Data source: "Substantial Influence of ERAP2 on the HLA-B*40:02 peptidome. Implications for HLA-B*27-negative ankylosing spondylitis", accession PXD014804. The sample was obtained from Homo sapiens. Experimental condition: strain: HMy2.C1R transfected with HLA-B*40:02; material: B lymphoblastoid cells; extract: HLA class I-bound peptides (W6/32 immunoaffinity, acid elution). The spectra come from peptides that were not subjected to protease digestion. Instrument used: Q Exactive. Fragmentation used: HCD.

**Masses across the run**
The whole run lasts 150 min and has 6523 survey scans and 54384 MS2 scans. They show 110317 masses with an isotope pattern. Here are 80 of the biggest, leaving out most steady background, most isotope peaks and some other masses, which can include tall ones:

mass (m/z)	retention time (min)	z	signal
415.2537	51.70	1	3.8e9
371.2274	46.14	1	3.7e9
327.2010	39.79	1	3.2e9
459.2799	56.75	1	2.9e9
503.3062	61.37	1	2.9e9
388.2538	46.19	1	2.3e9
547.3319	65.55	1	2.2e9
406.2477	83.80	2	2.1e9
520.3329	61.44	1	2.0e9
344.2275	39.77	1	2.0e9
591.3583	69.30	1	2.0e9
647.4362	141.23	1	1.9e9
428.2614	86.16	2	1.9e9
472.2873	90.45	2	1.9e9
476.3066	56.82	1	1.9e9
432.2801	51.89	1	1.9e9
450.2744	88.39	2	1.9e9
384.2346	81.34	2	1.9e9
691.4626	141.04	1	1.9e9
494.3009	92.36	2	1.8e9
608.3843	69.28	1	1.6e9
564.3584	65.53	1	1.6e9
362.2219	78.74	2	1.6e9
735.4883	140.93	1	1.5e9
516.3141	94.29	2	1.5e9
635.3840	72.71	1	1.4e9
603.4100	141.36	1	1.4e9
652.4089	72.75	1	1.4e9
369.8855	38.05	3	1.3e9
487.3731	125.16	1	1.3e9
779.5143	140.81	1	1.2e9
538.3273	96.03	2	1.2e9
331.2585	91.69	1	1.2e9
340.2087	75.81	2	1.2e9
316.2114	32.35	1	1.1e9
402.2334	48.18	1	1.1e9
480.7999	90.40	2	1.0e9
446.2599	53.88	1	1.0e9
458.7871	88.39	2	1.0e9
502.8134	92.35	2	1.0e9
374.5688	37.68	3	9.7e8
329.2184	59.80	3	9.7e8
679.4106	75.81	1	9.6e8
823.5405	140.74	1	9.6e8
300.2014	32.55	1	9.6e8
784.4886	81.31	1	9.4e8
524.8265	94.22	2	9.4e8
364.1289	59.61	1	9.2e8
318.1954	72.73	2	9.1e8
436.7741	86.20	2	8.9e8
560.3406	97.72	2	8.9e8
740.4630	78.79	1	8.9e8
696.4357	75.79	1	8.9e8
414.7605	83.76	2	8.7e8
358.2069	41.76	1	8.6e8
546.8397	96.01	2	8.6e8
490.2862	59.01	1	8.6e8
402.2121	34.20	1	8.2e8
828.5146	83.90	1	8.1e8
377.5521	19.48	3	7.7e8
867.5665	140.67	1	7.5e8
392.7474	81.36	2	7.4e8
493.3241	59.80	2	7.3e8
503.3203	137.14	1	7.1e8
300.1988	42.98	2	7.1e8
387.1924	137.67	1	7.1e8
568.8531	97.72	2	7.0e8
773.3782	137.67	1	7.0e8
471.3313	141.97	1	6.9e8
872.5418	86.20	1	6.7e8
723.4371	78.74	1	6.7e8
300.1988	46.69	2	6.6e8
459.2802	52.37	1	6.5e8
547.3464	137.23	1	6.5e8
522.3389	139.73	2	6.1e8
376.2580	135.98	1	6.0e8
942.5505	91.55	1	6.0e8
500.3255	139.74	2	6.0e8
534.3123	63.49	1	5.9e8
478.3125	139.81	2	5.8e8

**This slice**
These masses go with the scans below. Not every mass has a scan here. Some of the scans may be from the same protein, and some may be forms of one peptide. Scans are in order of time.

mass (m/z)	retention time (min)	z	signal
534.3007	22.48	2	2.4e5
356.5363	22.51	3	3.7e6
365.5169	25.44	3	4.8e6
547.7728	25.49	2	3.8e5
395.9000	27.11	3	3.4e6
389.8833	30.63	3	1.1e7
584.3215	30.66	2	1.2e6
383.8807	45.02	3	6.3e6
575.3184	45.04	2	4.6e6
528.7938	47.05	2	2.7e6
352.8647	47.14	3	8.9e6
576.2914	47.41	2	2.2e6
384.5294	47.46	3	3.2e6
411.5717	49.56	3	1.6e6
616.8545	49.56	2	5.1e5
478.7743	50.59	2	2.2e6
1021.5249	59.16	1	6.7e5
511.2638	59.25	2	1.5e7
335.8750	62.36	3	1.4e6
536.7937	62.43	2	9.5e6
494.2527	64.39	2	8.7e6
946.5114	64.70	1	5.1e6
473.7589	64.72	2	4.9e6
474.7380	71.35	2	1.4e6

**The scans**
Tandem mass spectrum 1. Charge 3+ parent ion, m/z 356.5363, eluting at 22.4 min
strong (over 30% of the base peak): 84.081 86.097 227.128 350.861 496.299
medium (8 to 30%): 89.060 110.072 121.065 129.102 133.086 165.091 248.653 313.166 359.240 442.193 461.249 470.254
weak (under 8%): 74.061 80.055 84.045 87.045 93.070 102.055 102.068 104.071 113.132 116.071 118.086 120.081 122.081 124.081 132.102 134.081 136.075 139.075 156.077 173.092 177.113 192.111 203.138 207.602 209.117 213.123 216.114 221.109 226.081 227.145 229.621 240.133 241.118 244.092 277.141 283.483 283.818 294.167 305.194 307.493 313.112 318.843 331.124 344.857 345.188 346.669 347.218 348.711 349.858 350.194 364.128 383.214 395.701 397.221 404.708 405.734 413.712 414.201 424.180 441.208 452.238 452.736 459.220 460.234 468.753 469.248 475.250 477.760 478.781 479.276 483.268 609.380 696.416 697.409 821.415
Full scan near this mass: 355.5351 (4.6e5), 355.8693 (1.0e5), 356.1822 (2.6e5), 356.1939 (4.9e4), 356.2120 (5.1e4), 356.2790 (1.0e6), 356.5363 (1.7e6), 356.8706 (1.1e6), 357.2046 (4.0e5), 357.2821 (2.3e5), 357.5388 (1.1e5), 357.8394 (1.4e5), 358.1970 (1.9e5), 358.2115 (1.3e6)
Explained peaks: 132.102 y1 +L; 203.138 y2 +A; 359.240 y3 +R; 496.299 y4 +H; 248.653 y4^2; 609.380 y5 +L; 305.194 y5^2; 696.416 y6 +S; 348.711 y6^2; 405.734 y7^2 +N; 470.254 y8^2 +E; 459.220 b4; 468.753 b8^2; 479.276 y4-NH3; 397.221 y7-NH3^2; 461.249 y8-H2O^2; 240.133 b2-H2O; 241.118 b2-NH3; 121.065 b2-NH3^2; 441.208 b4-H2O; 442.193 b4-NH3; 221.109 b4-H2O^2; 346.669 b6-NH3^2; 460.234 b8-NH3^2; 350.861 precursor-NH3^3; 226.081 internal-EN-H2O; 244.092 internal-EN; 294.167 internal-HR; 313.112 internal-ENS-H2O; 331.124 internal-ENS; 84.045 immonium E-H2O; 84.081 immonium K-NH3; 86.097 immonium L/I; 102.055 immonium E; 110.072 immonium H
First choice: KENSLHRAL
Probability: 0.99
Source protein: WD40 repeat-containing protein SMU1 (SMU1, Q2TAY7)

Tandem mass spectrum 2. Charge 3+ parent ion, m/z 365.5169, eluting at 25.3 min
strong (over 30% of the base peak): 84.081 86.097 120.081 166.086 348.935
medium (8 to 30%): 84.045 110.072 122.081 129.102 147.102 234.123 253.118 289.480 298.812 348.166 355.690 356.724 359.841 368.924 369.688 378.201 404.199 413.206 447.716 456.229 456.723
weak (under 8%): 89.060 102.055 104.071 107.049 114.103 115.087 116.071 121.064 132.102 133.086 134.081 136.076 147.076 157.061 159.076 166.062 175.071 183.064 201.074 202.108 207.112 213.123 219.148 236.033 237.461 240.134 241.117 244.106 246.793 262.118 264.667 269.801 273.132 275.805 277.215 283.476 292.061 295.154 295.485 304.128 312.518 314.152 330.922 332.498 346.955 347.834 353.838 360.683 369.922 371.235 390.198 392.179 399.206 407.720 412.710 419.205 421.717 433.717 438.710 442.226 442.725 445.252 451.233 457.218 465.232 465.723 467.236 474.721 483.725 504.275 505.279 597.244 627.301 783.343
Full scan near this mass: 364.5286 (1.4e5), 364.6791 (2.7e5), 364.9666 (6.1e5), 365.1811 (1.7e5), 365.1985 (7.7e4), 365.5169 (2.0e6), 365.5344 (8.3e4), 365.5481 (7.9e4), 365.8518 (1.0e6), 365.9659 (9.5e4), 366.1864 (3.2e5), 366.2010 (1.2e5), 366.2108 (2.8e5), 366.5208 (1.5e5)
Explained peaks: 166.086 y1 +F; 253.118 y2 +S; 419.205 y7^2; 483.725 y8^2 +E; 378.201 b6^2; 421.717 b7^2 +S; 465.232 b8^2 +S; 474.721 y8-H2O^2; 240.134 b2-H2O; 241.117 b2-NH3; 121.064 b2-NH3^2; 369.688 b6-NH3^2; 412.710 b7-H2O^2; 413.206 b7-NH3^2; 456.229 b8-H2O^2; 456.723 b8-NH3^2; 359.841 precursor-NH3^3; 84.045 immonium E-H2O; 84.081 immonium K-NH3; 102.055 immonium E; 110.072 immonium H; 120.081 immonium F
First choice: KEFRGHSSF
Probability: 0.98
Source protein: WD40 repeat-containing protein SMU1 (SMU1, Q2TAY7)

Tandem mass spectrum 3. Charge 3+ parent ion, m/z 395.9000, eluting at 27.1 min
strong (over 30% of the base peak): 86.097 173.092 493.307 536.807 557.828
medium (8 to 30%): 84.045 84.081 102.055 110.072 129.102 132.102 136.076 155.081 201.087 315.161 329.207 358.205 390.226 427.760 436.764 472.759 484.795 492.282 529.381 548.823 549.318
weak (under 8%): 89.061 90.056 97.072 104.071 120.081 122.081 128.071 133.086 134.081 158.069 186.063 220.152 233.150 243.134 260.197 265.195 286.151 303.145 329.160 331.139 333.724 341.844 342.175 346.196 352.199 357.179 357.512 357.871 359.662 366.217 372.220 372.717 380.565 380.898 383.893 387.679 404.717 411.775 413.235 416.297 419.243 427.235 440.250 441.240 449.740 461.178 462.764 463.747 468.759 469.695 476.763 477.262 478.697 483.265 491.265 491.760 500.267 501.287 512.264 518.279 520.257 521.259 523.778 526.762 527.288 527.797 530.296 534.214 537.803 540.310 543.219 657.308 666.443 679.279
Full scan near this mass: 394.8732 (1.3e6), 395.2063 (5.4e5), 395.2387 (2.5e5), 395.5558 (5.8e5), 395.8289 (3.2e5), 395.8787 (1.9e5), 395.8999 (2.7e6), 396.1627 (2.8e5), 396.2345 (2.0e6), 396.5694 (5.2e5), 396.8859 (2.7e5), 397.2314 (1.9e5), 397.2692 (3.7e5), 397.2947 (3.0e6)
Explained peaks: 132.102 y1 +L; 260.197 y2 +K; 416.297 y3 +R; 529.381 y4 +L; 265.195 y4^2; 666.443 y5 +H; 333.724 y5^2; 411.775 y6^2 +R; 493.307 y7^2 +Y; 329.207 y7^3; 557.828 y8^2 +E; 372.220 y8^3; 201.087 b2 +AE; 520.257 b4 +YR; 657.308 b5 +H; 329.160 b5^2; 463.747 b7^2 +LR; 527.797 b8^2 +K; 484.795 y7-NH3^2; 548.823 y8-H2O^2; 549.318 y8-NH3^2; 173.092 a2; 390.226 precursor-NH3^3; 84.045 immonium E-H2O; 84.081 immonium K-NH3; 86.097 immonium L/I; 102.055 immonium E; 110.072 immonium H; 136.076 immonium Y
First choice: AEYRHLRKL
Probability: 0.99
Source protein: Coiled-coil domain-containing protein 22 (CCDC22, O60826)

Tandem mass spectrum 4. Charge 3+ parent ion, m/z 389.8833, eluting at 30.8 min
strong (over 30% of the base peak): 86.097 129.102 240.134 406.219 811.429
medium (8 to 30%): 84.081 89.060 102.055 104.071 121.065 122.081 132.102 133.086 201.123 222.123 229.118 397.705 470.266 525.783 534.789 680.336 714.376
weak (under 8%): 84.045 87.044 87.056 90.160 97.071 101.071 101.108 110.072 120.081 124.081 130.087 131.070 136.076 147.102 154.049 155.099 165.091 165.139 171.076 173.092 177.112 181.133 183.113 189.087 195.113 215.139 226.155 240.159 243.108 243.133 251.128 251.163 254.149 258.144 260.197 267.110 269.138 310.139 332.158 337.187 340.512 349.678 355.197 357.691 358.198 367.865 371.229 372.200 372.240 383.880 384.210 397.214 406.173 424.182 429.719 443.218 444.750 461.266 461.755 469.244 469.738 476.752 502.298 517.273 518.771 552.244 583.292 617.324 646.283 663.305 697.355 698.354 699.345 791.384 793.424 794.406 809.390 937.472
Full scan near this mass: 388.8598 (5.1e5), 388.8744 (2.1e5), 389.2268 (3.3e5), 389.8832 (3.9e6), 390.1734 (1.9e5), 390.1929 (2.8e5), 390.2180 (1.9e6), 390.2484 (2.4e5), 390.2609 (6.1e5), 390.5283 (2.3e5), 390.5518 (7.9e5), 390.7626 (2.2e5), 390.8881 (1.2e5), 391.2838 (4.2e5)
Explained peaks: 132.102 y1 +L; 260.197 y2 +K; 502.298 y4 +NQ; 617.324 y5 +D; 714.376 y6 +P; 357.691 y6^2; 811.429 y7 +P; 406.219 y7^2; 470.266 y8^2 +K; 534.789 y9^2 +E; 229.118 b2 +VE; 518.771 b9^2; 371.229 y3-NH3; 697.355 y6-NH3; 793.424 y7-H2O; 794.406 y7-NH3; 397.214 y7-H2O^2; 397.705 y7-NH3^2; 461.266 y8-H2O^2; 461.755 y8-NH3^2; 525.783 y9-H2O^2; 201.123 a2; 383.880 precursor-H2O^3; 384.210 precursor-NH3^3; 195.113 internal-PP; 226.155 internal-KP; 240.134 internal-EK-H2O; 243.108 internal-NQ; 258.144 internal-EK; 310.139 internal-PPD; 337.187 internal-EKP-H2O; 355.197 internal-EKP; 424.182 internal-PPDN; 552.244 internal-PPDNQ; 680.336 internal-PPDNQK; 84.045 immonium E-H2O; 84.081 immonium K-NH3; 86.097 immonium L/I; 87.056 immonium N; 101.071 immonium Q; 101.108 immonium K; 102.055 immonium E
First choice: VEKPPDNQKL
Probability: 0.99
Source protein: THO complex subunit 2 (THOC2, Q8NI27)

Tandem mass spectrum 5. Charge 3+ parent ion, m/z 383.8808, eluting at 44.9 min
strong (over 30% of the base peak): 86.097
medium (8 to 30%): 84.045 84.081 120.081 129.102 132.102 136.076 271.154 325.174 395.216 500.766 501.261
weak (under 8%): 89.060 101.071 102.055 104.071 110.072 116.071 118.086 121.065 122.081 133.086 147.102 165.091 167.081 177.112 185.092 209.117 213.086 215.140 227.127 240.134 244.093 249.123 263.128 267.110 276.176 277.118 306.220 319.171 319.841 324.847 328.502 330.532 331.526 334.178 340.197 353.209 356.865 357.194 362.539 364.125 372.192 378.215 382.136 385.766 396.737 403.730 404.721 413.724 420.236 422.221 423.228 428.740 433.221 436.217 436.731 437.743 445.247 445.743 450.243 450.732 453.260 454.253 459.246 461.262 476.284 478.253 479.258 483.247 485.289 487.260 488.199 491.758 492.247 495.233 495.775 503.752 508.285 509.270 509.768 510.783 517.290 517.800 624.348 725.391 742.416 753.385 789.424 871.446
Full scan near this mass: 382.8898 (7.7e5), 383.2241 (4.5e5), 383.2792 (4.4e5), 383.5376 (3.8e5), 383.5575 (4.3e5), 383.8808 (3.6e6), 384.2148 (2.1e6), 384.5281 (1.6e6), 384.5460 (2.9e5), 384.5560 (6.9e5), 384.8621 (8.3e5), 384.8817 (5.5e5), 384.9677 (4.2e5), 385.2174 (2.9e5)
Explained peaks: 132.102 y1 +I; 277.118 b2 +FE; 433.221 b3 +R; 789.424 b6 +KLD; 395.216 b6^2; 459.246 b7^2 +Q; 509.768 b8^2 +T; 215.140 y2-H2O; 450.243 b7-H2O^2; 450.732 b7-NH3^2; 500.766 b8-H2O^2; 501.261 b8-NH3^2; 249.123 a2; 84.045 immonium E-H2O; 84.081 immonium K-NH3; 86.097 immonium L/I; 101.071 immonium Q; 102.055 immonium E; 120.081 immonium F
First choice: FERKLDQTI
Probability: 0.95
Source protein: SWI/SNF-related matrix-associated actin-dependent regulator of chromatin subfamily D member 2 (SMARCD2, Q92925) (or a close relative)

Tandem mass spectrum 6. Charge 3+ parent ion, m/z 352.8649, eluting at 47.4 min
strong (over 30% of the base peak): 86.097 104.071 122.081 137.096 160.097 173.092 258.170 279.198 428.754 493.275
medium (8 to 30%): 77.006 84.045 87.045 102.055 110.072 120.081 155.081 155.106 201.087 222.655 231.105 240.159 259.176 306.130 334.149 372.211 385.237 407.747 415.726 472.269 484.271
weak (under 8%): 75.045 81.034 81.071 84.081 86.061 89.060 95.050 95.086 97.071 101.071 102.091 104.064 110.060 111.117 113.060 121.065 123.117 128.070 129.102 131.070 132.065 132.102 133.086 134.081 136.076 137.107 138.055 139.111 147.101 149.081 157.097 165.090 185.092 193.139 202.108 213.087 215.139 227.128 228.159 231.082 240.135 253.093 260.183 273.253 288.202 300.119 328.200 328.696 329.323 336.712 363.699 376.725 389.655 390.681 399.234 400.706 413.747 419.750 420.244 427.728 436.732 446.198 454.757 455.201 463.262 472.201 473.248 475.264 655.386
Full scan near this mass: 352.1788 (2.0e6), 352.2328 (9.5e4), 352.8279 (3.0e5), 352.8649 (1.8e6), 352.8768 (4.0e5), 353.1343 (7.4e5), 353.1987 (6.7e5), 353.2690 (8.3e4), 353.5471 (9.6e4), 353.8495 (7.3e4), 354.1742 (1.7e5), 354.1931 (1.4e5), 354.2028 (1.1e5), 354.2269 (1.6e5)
Explained peaks: 132.102 y1 +L; 288.202 y2 +R; 222.655 y3^2 +R; 279.198 y4^2 +L; 336.712 y5^2 +D; 385.237 y6^2 +P; 428.754 y7^2 +S; 493.275 y8^2 +E; 201.087 b2 +AE; 655.386 y5-NH3; 328.200 y5-NH3^2; 376.725 y6-NH3^2; 419.750 y7-H2O^2; 420.244 y7-NH3^2; 484.271 y8-H2O^2; 173.092 a2; 300.119 internal-SPD; 84.045 immonium E-H2O; 86.097 immonium L/I; 102.055 immonium E
First choice: AESPDLRRL
Probability: 0.99
Source protein: Pre-mRNA 3'-end-processing factor FIP1 (FIP1L1, Q6UN15)

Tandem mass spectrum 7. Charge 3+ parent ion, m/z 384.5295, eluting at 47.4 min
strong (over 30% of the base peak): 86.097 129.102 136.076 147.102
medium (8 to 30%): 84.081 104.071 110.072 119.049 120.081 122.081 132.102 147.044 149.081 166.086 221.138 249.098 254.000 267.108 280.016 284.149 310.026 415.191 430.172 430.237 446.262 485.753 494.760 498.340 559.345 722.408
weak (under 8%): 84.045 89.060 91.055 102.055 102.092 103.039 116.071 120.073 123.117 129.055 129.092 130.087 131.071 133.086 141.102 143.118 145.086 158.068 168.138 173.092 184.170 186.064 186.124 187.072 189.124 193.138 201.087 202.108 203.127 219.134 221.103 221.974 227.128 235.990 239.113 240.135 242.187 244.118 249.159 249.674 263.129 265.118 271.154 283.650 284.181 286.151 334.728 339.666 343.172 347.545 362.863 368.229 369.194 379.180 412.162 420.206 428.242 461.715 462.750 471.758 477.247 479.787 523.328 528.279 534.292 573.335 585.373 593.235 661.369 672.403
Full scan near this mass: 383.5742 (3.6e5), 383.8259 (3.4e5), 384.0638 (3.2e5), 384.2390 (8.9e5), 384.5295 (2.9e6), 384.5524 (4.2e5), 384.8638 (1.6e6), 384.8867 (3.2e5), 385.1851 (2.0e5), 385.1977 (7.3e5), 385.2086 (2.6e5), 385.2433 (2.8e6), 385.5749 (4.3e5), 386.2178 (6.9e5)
Explained peaks: 132.102 y1 +L; 189.124 y2 +G; 446.262 y4 +KE; 559.345 y5 +I; 722.408 y6 +Y; 430.237 y7^2 +H; 494.760 y8^2 +E; 430.172 b3 +YEH; 593.235 b4 +Y; 485.753 y8-H2O^2; 412.162 b3-H2O; 265.118 a2; 534.292 internal-YIKE; 84.045 immonium E-H2O; 84.081 immonium K-NH3; 86.097 immonium L/I; 102.055 immonium E; 110.072 immonium H; 136.076 immonium Y
First choice: YEHYIKEGL
Probability: 0.99
Source protein: Probable ATP-dependent RNA helicase DDX20 (DDX20, Q9UHI6)

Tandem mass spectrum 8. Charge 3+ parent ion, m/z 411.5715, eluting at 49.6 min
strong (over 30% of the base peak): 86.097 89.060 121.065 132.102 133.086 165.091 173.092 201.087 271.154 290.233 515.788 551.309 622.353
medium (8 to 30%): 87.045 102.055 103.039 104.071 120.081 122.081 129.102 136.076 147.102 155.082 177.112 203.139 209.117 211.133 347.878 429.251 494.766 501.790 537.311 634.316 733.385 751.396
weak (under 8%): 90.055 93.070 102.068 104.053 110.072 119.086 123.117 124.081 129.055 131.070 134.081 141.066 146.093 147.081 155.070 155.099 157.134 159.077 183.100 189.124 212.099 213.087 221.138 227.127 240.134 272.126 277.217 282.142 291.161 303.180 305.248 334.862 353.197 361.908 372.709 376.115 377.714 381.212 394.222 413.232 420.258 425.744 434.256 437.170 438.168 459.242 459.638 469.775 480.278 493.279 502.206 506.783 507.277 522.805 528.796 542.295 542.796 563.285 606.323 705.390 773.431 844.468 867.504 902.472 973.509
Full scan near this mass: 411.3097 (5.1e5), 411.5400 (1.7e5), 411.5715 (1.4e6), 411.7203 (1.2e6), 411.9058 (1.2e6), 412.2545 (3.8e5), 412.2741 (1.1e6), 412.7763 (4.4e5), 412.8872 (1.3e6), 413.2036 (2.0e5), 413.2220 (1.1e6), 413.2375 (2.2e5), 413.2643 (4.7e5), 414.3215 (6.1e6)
Explained peaks: 132.102 y1 +L; 203.139 y2 +A; 377.714 b6^2; 867.504 b7 +L; 434.256 b7^2; 515.788 b8^2 +Y; 551.309 b9^2 +A; 240.134 b2-H2O; 121.065 b2-NH3^2; 425.744 b7-NH3^2; 506.783 b8-H2O^2; 507.277 b8-NH3^2; 542.295 b9-H2O^2; 542.796 b9-NH3^2; 86.097 immonium L/I; 102.055 immonium E; 136.076 immonium Y
First choice: KEKRPDLYAL
Probability: 0.90
Source protein: THO complex subunit 2 (THOC2, Q8NI27)

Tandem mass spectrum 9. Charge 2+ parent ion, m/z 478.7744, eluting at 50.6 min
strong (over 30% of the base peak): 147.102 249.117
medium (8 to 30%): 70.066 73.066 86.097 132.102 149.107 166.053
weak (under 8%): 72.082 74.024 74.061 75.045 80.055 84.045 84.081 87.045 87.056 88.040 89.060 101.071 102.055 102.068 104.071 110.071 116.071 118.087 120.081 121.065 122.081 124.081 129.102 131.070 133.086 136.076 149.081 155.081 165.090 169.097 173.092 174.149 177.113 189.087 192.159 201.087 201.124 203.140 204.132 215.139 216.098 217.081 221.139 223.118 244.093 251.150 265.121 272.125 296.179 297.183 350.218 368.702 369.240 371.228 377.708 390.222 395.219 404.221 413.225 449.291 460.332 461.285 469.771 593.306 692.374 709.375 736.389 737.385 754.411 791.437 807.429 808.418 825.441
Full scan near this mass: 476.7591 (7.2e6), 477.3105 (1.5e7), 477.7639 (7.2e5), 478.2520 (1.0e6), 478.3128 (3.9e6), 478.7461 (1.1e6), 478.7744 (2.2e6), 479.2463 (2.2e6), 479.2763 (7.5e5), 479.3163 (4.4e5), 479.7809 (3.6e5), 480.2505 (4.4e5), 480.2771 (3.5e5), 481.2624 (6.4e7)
Explained peaks: 132.102 y1 +L; 203.140 y2 +A; 371.228 y4 +PA; 350.218 y7^2 +KIS; 754.411 b7; 377.708 b7^2; 825.441 b8 +A; 413.225 b8^2; 736.389 b7-H2O; 737.385 b7-NH3; 368.702 b7-H2O^2; 807.429 b8-H2O; 808.418 b8-NH3; 404.221 b8-H2O^2; 101.071 a1; 469.771 precursor-H2O^2; 70.066 immonium P; 84.045 immonium E-H2O; 84.081 immonium K-NH3; 86.097 immonium L/I; 102.055 immonium E
First choice: QEKISPAAL
Probability: 0.45
Next best: TLPQLNSAL - 0.05
More than one sequence is compatible with the scan.
Source protein: Pyrroline-5-carboxylate reductase 2 (PYCR2, Q96C36), if the peptide is right

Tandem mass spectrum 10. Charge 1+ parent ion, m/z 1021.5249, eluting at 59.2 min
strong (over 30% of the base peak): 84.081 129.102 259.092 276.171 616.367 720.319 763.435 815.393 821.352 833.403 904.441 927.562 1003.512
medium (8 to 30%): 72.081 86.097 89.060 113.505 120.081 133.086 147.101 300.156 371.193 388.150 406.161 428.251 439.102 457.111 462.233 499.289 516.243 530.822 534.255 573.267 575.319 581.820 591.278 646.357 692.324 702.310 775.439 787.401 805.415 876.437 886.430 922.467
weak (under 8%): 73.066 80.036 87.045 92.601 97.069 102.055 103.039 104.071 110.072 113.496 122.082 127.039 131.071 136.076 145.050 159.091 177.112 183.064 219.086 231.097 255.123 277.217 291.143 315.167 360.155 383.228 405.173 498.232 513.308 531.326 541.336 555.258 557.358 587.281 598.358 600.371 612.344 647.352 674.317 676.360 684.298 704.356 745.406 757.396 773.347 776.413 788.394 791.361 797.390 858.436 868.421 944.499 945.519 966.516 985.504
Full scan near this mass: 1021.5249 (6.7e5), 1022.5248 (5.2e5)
Explained peaks: 616.367 y6; 763.435 y7 +F; 259.092 b2 +EE; 406.161 b3 +F; 534.255 b4 +K; 591.278 b5 +G; 720.319 b6 +E; 833.403 b7 +I; 904.441 b8 +A; 598.358 y6-H2O; 516.243 b4-H2O; 573.267 b5-H2O; 702.310 b6-H2O; 815.393 b7-H2O; 886.430 b8-H2O; 102.055 a1; 231.097 a2; 692.324 a6; 1003.512 precursor-H2O; 276.171 internal-FK; 300.156 internal-GEI; 315.167 internal-KGE; 371.193 internal-GEIA; 428.251 internal-KGEI; 462.233 internal-EFKG; 72.081 immonium V; 84.081 immonium K-NH3; 86.097 immonium L/I; 120.081 immonium F
First choice: EEFKGEIAV
Probability: 0.99
Source protein: Hydroxysteroid dehydrogenase-like protein 2 (HSDL2, Q6YN16)

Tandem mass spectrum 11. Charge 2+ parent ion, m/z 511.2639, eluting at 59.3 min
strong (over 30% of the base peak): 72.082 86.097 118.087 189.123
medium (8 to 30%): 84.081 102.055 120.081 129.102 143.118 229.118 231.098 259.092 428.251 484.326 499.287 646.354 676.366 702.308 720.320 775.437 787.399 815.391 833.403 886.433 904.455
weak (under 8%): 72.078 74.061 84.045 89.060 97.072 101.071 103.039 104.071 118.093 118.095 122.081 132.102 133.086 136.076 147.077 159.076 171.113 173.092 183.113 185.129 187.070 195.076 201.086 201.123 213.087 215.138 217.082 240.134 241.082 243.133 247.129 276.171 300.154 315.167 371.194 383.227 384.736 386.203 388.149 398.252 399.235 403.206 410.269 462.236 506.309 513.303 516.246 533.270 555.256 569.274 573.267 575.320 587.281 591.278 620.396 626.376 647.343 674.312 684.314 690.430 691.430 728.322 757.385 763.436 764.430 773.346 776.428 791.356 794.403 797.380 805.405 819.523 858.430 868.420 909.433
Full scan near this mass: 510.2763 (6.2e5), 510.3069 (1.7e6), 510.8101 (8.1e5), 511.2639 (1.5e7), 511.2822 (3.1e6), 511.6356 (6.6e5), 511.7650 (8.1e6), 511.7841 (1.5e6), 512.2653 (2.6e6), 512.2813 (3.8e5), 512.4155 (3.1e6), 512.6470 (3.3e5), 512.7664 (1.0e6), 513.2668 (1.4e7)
The same neutral mass as scan 10, in a different charge state and at about the same time. Shared peaks include that scan's b2, b5, b6, b7 and y7.
Explained peaks: 118.087 y1 +V; 189.123 y2 +A; 763.436 y7; 259.092 b2 +EE; 591.278 b5 +FKG; 720.320 b6 +E; 833.403 b7 +I; 171.113 y2-H2O; 241.082 b2-H2O; 388.149 b3-H2O; 516.246 b4-H2O; 573.267 b5-H2O; 702.308 b6-H2O; 815.391 b7-H2O; 886.433 b8-H2O; 102.055 a1; 231.098 a2; 805.405 a7; 159.076 internal-GE-CO; 185.129 internal-IA; 187.070 internal-GE; 215.138 internal-EI-CO; 243.133 internal-EI; 276.171 internal-FK; 300.154 internal-GEI; 315.167 internal-KGE; 371.194 internal-GEIA; 428.251 internal-KGEI; 462.236 internal-EFKG; 72.082 immonium V; 84.045 immonium E-H2O; 84.081 immonium K-NH3; 86.097 immonium L/I; 120.081 immonium F
First choice: EEFKGEIAV
Probability: 0.99
Source protein: Hydroxysteroid dehydrogenase-like protein 2 (HSDL2, Q6YN16)

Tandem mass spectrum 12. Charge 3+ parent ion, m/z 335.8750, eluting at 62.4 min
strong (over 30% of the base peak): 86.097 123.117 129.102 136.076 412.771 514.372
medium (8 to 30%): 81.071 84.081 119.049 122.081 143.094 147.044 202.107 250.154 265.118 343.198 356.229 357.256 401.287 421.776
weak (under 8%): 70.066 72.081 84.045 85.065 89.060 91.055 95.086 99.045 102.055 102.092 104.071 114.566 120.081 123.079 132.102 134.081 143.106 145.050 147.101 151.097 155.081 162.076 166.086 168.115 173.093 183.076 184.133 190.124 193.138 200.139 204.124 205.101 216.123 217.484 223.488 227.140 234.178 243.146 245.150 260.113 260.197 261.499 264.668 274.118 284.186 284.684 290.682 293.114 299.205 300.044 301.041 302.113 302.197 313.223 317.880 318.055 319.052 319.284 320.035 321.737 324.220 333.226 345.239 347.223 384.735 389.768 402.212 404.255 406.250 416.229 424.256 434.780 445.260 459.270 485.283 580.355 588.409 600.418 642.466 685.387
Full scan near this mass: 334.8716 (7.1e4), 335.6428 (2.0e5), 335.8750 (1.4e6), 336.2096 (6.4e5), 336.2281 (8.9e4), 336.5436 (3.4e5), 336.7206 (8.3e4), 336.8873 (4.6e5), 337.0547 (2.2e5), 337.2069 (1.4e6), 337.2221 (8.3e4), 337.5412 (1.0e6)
Explained peaks: 132.102 y1 +L; 401.287 y3 +RL; 514.372 y4 +L; 642.466 y5 +K; 321.737 y5^2; 357.256 y6^2 +A; 421.776 y7^2 +E; 293.114 b2 +YE; 313.223 y5-NH3^2; 412.771 y7-H2O^2; 265.118 a2; 200.139 internal-AK; 84.045 immonium E-H2O; 84.081 immonium K-NH3; 86.097 immonium L/I; 102.055 immonium E; 136.076 immonium Y
First choice: YEAKLRLL
Probability: 0.99
Source protein: Ribosomal L1 domain-containing protein 1 (RSL1D1, O76021)

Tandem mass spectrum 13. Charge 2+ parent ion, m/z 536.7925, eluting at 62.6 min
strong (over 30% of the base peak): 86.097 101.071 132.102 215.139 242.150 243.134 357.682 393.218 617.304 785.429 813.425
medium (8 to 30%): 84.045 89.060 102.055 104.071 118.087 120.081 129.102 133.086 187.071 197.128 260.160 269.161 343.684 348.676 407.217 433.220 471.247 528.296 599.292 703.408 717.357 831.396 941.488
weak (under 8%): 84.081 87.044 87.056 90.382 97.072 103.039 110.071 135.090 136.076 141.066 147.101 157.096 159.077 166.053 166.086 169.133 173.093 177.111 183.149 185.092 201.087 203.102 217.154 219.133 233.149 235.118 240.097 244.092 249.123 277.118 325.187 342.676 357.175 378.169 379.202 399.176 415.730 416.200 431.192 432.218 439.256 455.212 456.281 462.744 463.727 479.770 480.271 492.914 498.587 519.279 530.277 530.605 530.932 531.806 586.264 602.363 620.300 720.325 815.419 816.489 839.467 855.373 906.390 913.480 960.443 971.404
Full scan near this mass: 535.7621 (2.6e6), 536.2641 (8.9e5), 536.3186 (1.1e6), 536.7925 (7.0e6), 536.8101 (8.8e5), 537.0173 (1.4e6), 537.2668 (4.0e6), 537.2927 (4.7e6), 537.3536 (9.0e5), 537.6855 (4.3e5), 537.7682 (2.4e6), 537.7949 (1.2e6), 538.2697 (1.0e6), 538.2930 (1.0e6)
Explained peaks: 132.102 y1 +L; 260.160 y2 +Q; 456.281 y4 +PV; 277.118 b2 +FE; 433.220 b3 +R; 530.277 b4 +P; 617.304 b5 +S; 357.682 b6^2 +P; 813.425 b7 +V; 407.217 b7^2; 941.488 b8 +Q; 471.247 b8^2; 242.150 y2-H2O; 243.134 y2-NH3; 439.256 y4-NH3; 599.292 b5-H2O; 348.676 b6-H2O^2; 249.123 a2; 785.429 a7; 157.096 internal-PS-CO; 169.133 internal-PV-CO; 185.092 internal-PS; 197.128 internal-PV; 325.187 internal-PVQ; 84.045 immonium E-H2O; 86.097 immonium L/I; 101.071 immonium Q; 102.055 immonium E; 120.081 immonium F
First choice: FERPSPVQL
Probability: 0.99
Source protein: Probable ATP-dependent RNA helicase DDX20 (DDX20, Q9UHI6)

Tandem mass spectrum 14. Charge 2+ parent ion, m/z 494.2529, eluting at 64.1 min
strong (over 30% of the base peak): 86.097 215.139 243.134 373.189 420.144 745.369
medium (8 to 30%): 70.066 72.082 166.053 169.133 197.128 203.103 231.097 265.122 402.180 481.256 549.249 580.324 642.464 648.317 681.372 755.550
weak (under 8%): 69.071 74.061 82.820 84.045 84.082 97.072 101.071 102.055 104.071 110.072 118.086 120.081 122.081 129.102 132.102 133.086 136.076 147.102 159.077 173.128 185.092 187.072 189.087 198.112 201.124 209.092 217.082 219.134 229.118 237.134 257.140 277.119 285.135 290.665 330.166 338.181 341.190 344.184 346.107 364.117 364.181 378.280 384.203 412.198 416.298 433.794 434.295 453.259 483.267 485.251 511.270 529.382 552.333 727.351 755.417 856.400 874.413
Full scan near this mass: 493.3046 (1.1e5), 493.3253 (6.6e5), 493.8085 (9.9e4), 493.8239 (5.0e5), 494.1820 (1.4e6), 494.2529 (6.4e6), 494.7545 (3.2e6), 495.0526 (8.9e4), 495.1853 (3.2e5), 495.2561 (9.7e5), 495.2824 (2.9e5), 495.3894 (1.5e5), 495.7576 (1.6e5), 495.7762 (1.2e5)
Explained peaks: 166.053 y1 +M(ox); 265.122 y2 +V; 402.180 y3 +H; 549.249 y4 +F; 648.317 y5 +V; 745.369 y6 +P; 373.189 y6^2; 874.413 y7 +E; 243.134 b2 +IE; 201.124 y2-CH4SO; 338.181 y3-CH4SO; 681.372 y6-CH4SO; 341.190 y6-CH4SO^2; 856.400 y7-H2O; 215.139 a2; 485.251 precursor-H2O^2; 169.133 internal-PV-CO; 197.128 internal-PV; 237.134 internal-HV; 257.140 internal-FH-CO; 285.135 internal-FH; 384.203 internal-VFH; 481.256 internal-PVFH; 580.324 internal-PVFHV; 70.066 immonium P; 72.082 immonium V; 84.045 immonium E-H2O; 86.097 immonium L/I; 102.055 immonium E; 110.072 immonium H; 120.081 immonium F
First choice: IEPVFHVM(ox)
Probability: 0.99
Source protein: BOS complex subunit NOMO1 (NOMO1, Q15155) (or a close relative)

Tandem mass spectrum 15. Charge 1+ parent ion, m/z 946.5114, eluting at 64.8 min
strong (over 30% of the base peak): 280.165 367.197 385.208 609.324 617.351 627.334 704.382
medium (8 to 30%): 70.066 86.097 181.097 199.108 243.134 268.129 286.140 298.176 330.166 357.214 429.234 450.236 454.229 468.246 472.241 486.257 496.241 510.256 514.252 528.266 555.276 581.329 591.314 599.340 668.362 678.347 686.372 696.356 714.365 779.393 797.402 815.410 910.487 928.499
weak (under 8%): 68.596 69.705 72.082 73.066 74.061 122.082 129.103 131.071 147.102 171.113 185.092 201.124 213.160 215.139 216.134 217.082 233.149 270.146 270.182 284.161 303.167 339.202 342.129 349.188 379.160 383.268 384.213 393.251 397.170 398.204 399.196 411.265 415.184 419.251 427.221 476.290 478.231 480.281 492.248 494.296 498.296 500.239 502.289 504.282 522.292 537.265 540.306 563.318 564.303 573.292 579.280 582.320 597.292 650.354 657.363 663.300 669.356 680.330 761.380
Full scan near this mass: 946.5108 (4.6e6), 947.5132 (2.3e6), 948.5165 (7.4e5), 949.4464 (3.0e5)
Explained peaks: 233.149 y2 +TL; 419.251 y4 +VS; 617.351 y6 +PT; 704.382 y7 +S; 243.134 b2 +LE; 330.166 b3 +S; 427.221 b4 +P; 528.266 b5 +T; 627.334 b6 +V; 714.365 b7 +S; 815.410 b8 +T; 502.289 y5-H2O; 599.340 y6-H2O; 686.372 y7-H2O; 510.256 b5-H2O; 609.324 b6-H2O; 696.356 b7-H2O; 797.402 b8-H2O; 215.139 a2; 928.499 precursor-H2O; 171.113 internal-PT-CO; 181.097 internal-PT-H2O; 185.092 internal-SP; 199.108 internal-PT; 201.124 internal-TV; 217.082 internal-ES; 268.129 internal-SPT-H2O; 280.165 internal-PTV-H2O; 286.140 internal-SPT; 298.176 internal-PTV; 385.208 internal-SPTV; 415.184 internal-ESPT; 486.257 internal-PTVST; 70.066 immonium P; 72.082 immonium V; 74.061 immonium T; 86.097 immonium L/I
First choice: LESPTVSTL
Probability: 0.99
Source protein: Pyrroline-5-carboxylate reductase 2 (PYCR2, Q96C36)

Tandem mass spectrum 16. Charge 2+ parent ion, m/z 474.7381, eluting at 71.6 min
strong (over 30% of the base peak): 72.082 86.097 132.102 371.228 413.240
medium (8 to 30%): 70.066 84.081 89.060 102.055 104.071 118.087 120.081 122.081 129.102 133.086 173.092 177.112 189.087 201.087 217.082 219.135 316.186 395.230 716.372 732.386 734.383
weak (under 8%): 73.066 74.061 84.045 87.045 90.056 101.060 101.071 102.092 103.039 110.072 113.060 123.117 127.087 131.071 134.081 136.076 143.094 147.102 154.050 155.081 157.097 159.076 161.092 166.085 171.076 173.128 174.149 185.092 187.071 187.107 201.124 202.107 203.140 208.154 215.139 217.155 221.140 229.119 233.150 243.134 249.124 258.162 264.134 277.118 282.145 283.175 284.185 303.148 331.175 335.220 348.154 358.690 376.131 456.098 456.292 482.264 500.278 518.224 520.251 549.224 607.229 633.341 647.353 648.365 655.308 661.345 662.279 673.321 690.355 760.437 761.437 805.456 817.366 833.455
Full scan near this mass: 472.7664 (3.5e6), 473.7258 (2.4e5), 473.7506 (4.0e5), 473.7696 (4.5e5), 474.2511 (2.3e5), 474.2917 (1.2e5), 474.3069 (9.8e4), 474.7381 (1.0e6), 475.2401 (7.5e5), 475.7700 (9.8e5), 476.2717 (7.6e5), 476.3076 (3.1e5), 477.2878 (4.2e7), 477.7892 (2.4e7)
Explained peaks: 132.102 y1 +L; 219.135 y2 +S; 316.186 y3 +P; 413.240 y4 +P; 500.278 y5 +S; 201.087 b2 +AE; 348.154 b3 +F; 817.366 b8; 201.124 y2-H2O; 395.230 y4-H2O; 482.264 y5-H2O; 518.224 b5-H2O; 173.092 a2; 264.134 internal-SPP-H2O; 282.145 internal-SPP; 70.066 immonium P; 74.061 immonium T; 84.045 immonium E-H2O; 86.097 immonium L/I; 102.055 immonium E; 120.081 immonium F
First choice: AEFTSPPSL
Probability: 0.99
Source protein: Pre-mRNA 3'-end-processing factor FIP1 (FIP1L1, Q6UN15)

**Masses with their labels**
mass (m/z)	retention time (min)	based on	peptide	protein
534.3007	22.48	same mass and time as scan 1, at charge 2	KENSLHRAL	SMU1
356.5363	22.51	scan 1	KENSLHRAL	SMU1
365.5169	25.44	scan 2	KEFRGHSSF	SMU1
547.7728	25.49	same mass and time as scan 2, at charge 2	KEFRGHSSF	SMU1
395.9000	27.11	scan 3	AEYRHLRKL	CCDC22
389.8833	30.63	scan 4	VEKPPDNQKL	THOC2
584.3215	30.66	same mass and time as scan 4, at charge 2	VEKPPDNQKL	THOC2
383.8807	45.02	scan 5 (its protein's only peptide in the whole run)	FERKLDQTI	SMARCD2 (or a close relative) (rests on one peptide)
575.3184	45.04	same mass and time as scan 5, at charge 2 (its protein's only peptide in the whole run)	FERKLDQTI	SMARCD2 (or a close relative) (rests on one peptide)
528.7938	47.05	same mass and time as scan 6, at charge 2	AESPDLRRL	FIP1L1
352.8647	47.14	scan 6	AESPDLRRL	FIP1L1
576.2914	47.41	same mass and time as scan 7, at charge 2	YEHYIKEGL	DDX20
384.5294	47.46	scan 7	YEHYIKEGL	DDX20
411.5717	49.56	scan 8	KEKRPDLYAL	THOC2
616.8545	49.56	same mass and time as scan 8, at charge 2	KEKRPDLYAL	THOC2
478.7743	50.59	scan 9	QEKISPAAL (only a guess)	PYCR2, if the peptide is right
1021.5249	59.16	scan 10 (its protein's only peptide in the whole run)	EEFKGEIAV	HSDL2 (rests on one peptide)
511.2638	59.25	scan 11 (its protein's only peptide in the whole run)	EEFKGEIAV	HSDL2 (rests on one peptide)
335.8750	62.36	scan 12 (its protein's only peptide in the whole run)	YEAKLRLL	RSL1D1 (rests on one peptide)
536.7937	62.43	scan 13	FERPSPVQL	DDX20
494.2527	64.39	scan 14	IEPVFHVM(ox)	NOMO1 (or a close relative)
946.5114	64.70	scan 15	LESPTVSTL	PYCR2
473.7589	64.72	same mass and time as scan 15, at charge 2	LESPTVSTL	PYCR2
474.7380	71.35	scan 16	AEFTSPPSL	FIP1L1

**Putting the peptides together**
- Scans 1 and 2: 2 peptides of WD40 repeat-containing protein SMU1 (SMU1, Q2TAY7). These scans cover residues 19-27 and 343-351 of its 513 residues.
- Scans 4 and 8: 2 peptides of THO complex subunit 2 (THOC2, Q8NI27). These scans cover residues 337-346 and 1156-1165 of its 1593 residues.
- Scans 6 and 16: 2 peptides of Pre-mRNA 3'-end-processing factor FIP1 (FIP1L1, Q6UN15). These scans cover residues 255-263 and 302-310 of its 594 residues.
- Scans 7 and 13: 2 peptides of Probable ATP-dependent RNA helicase DDX20 (DDX20, Q9UHI6). These scans cover residues 82-90 and 598-606 of its 824 residues.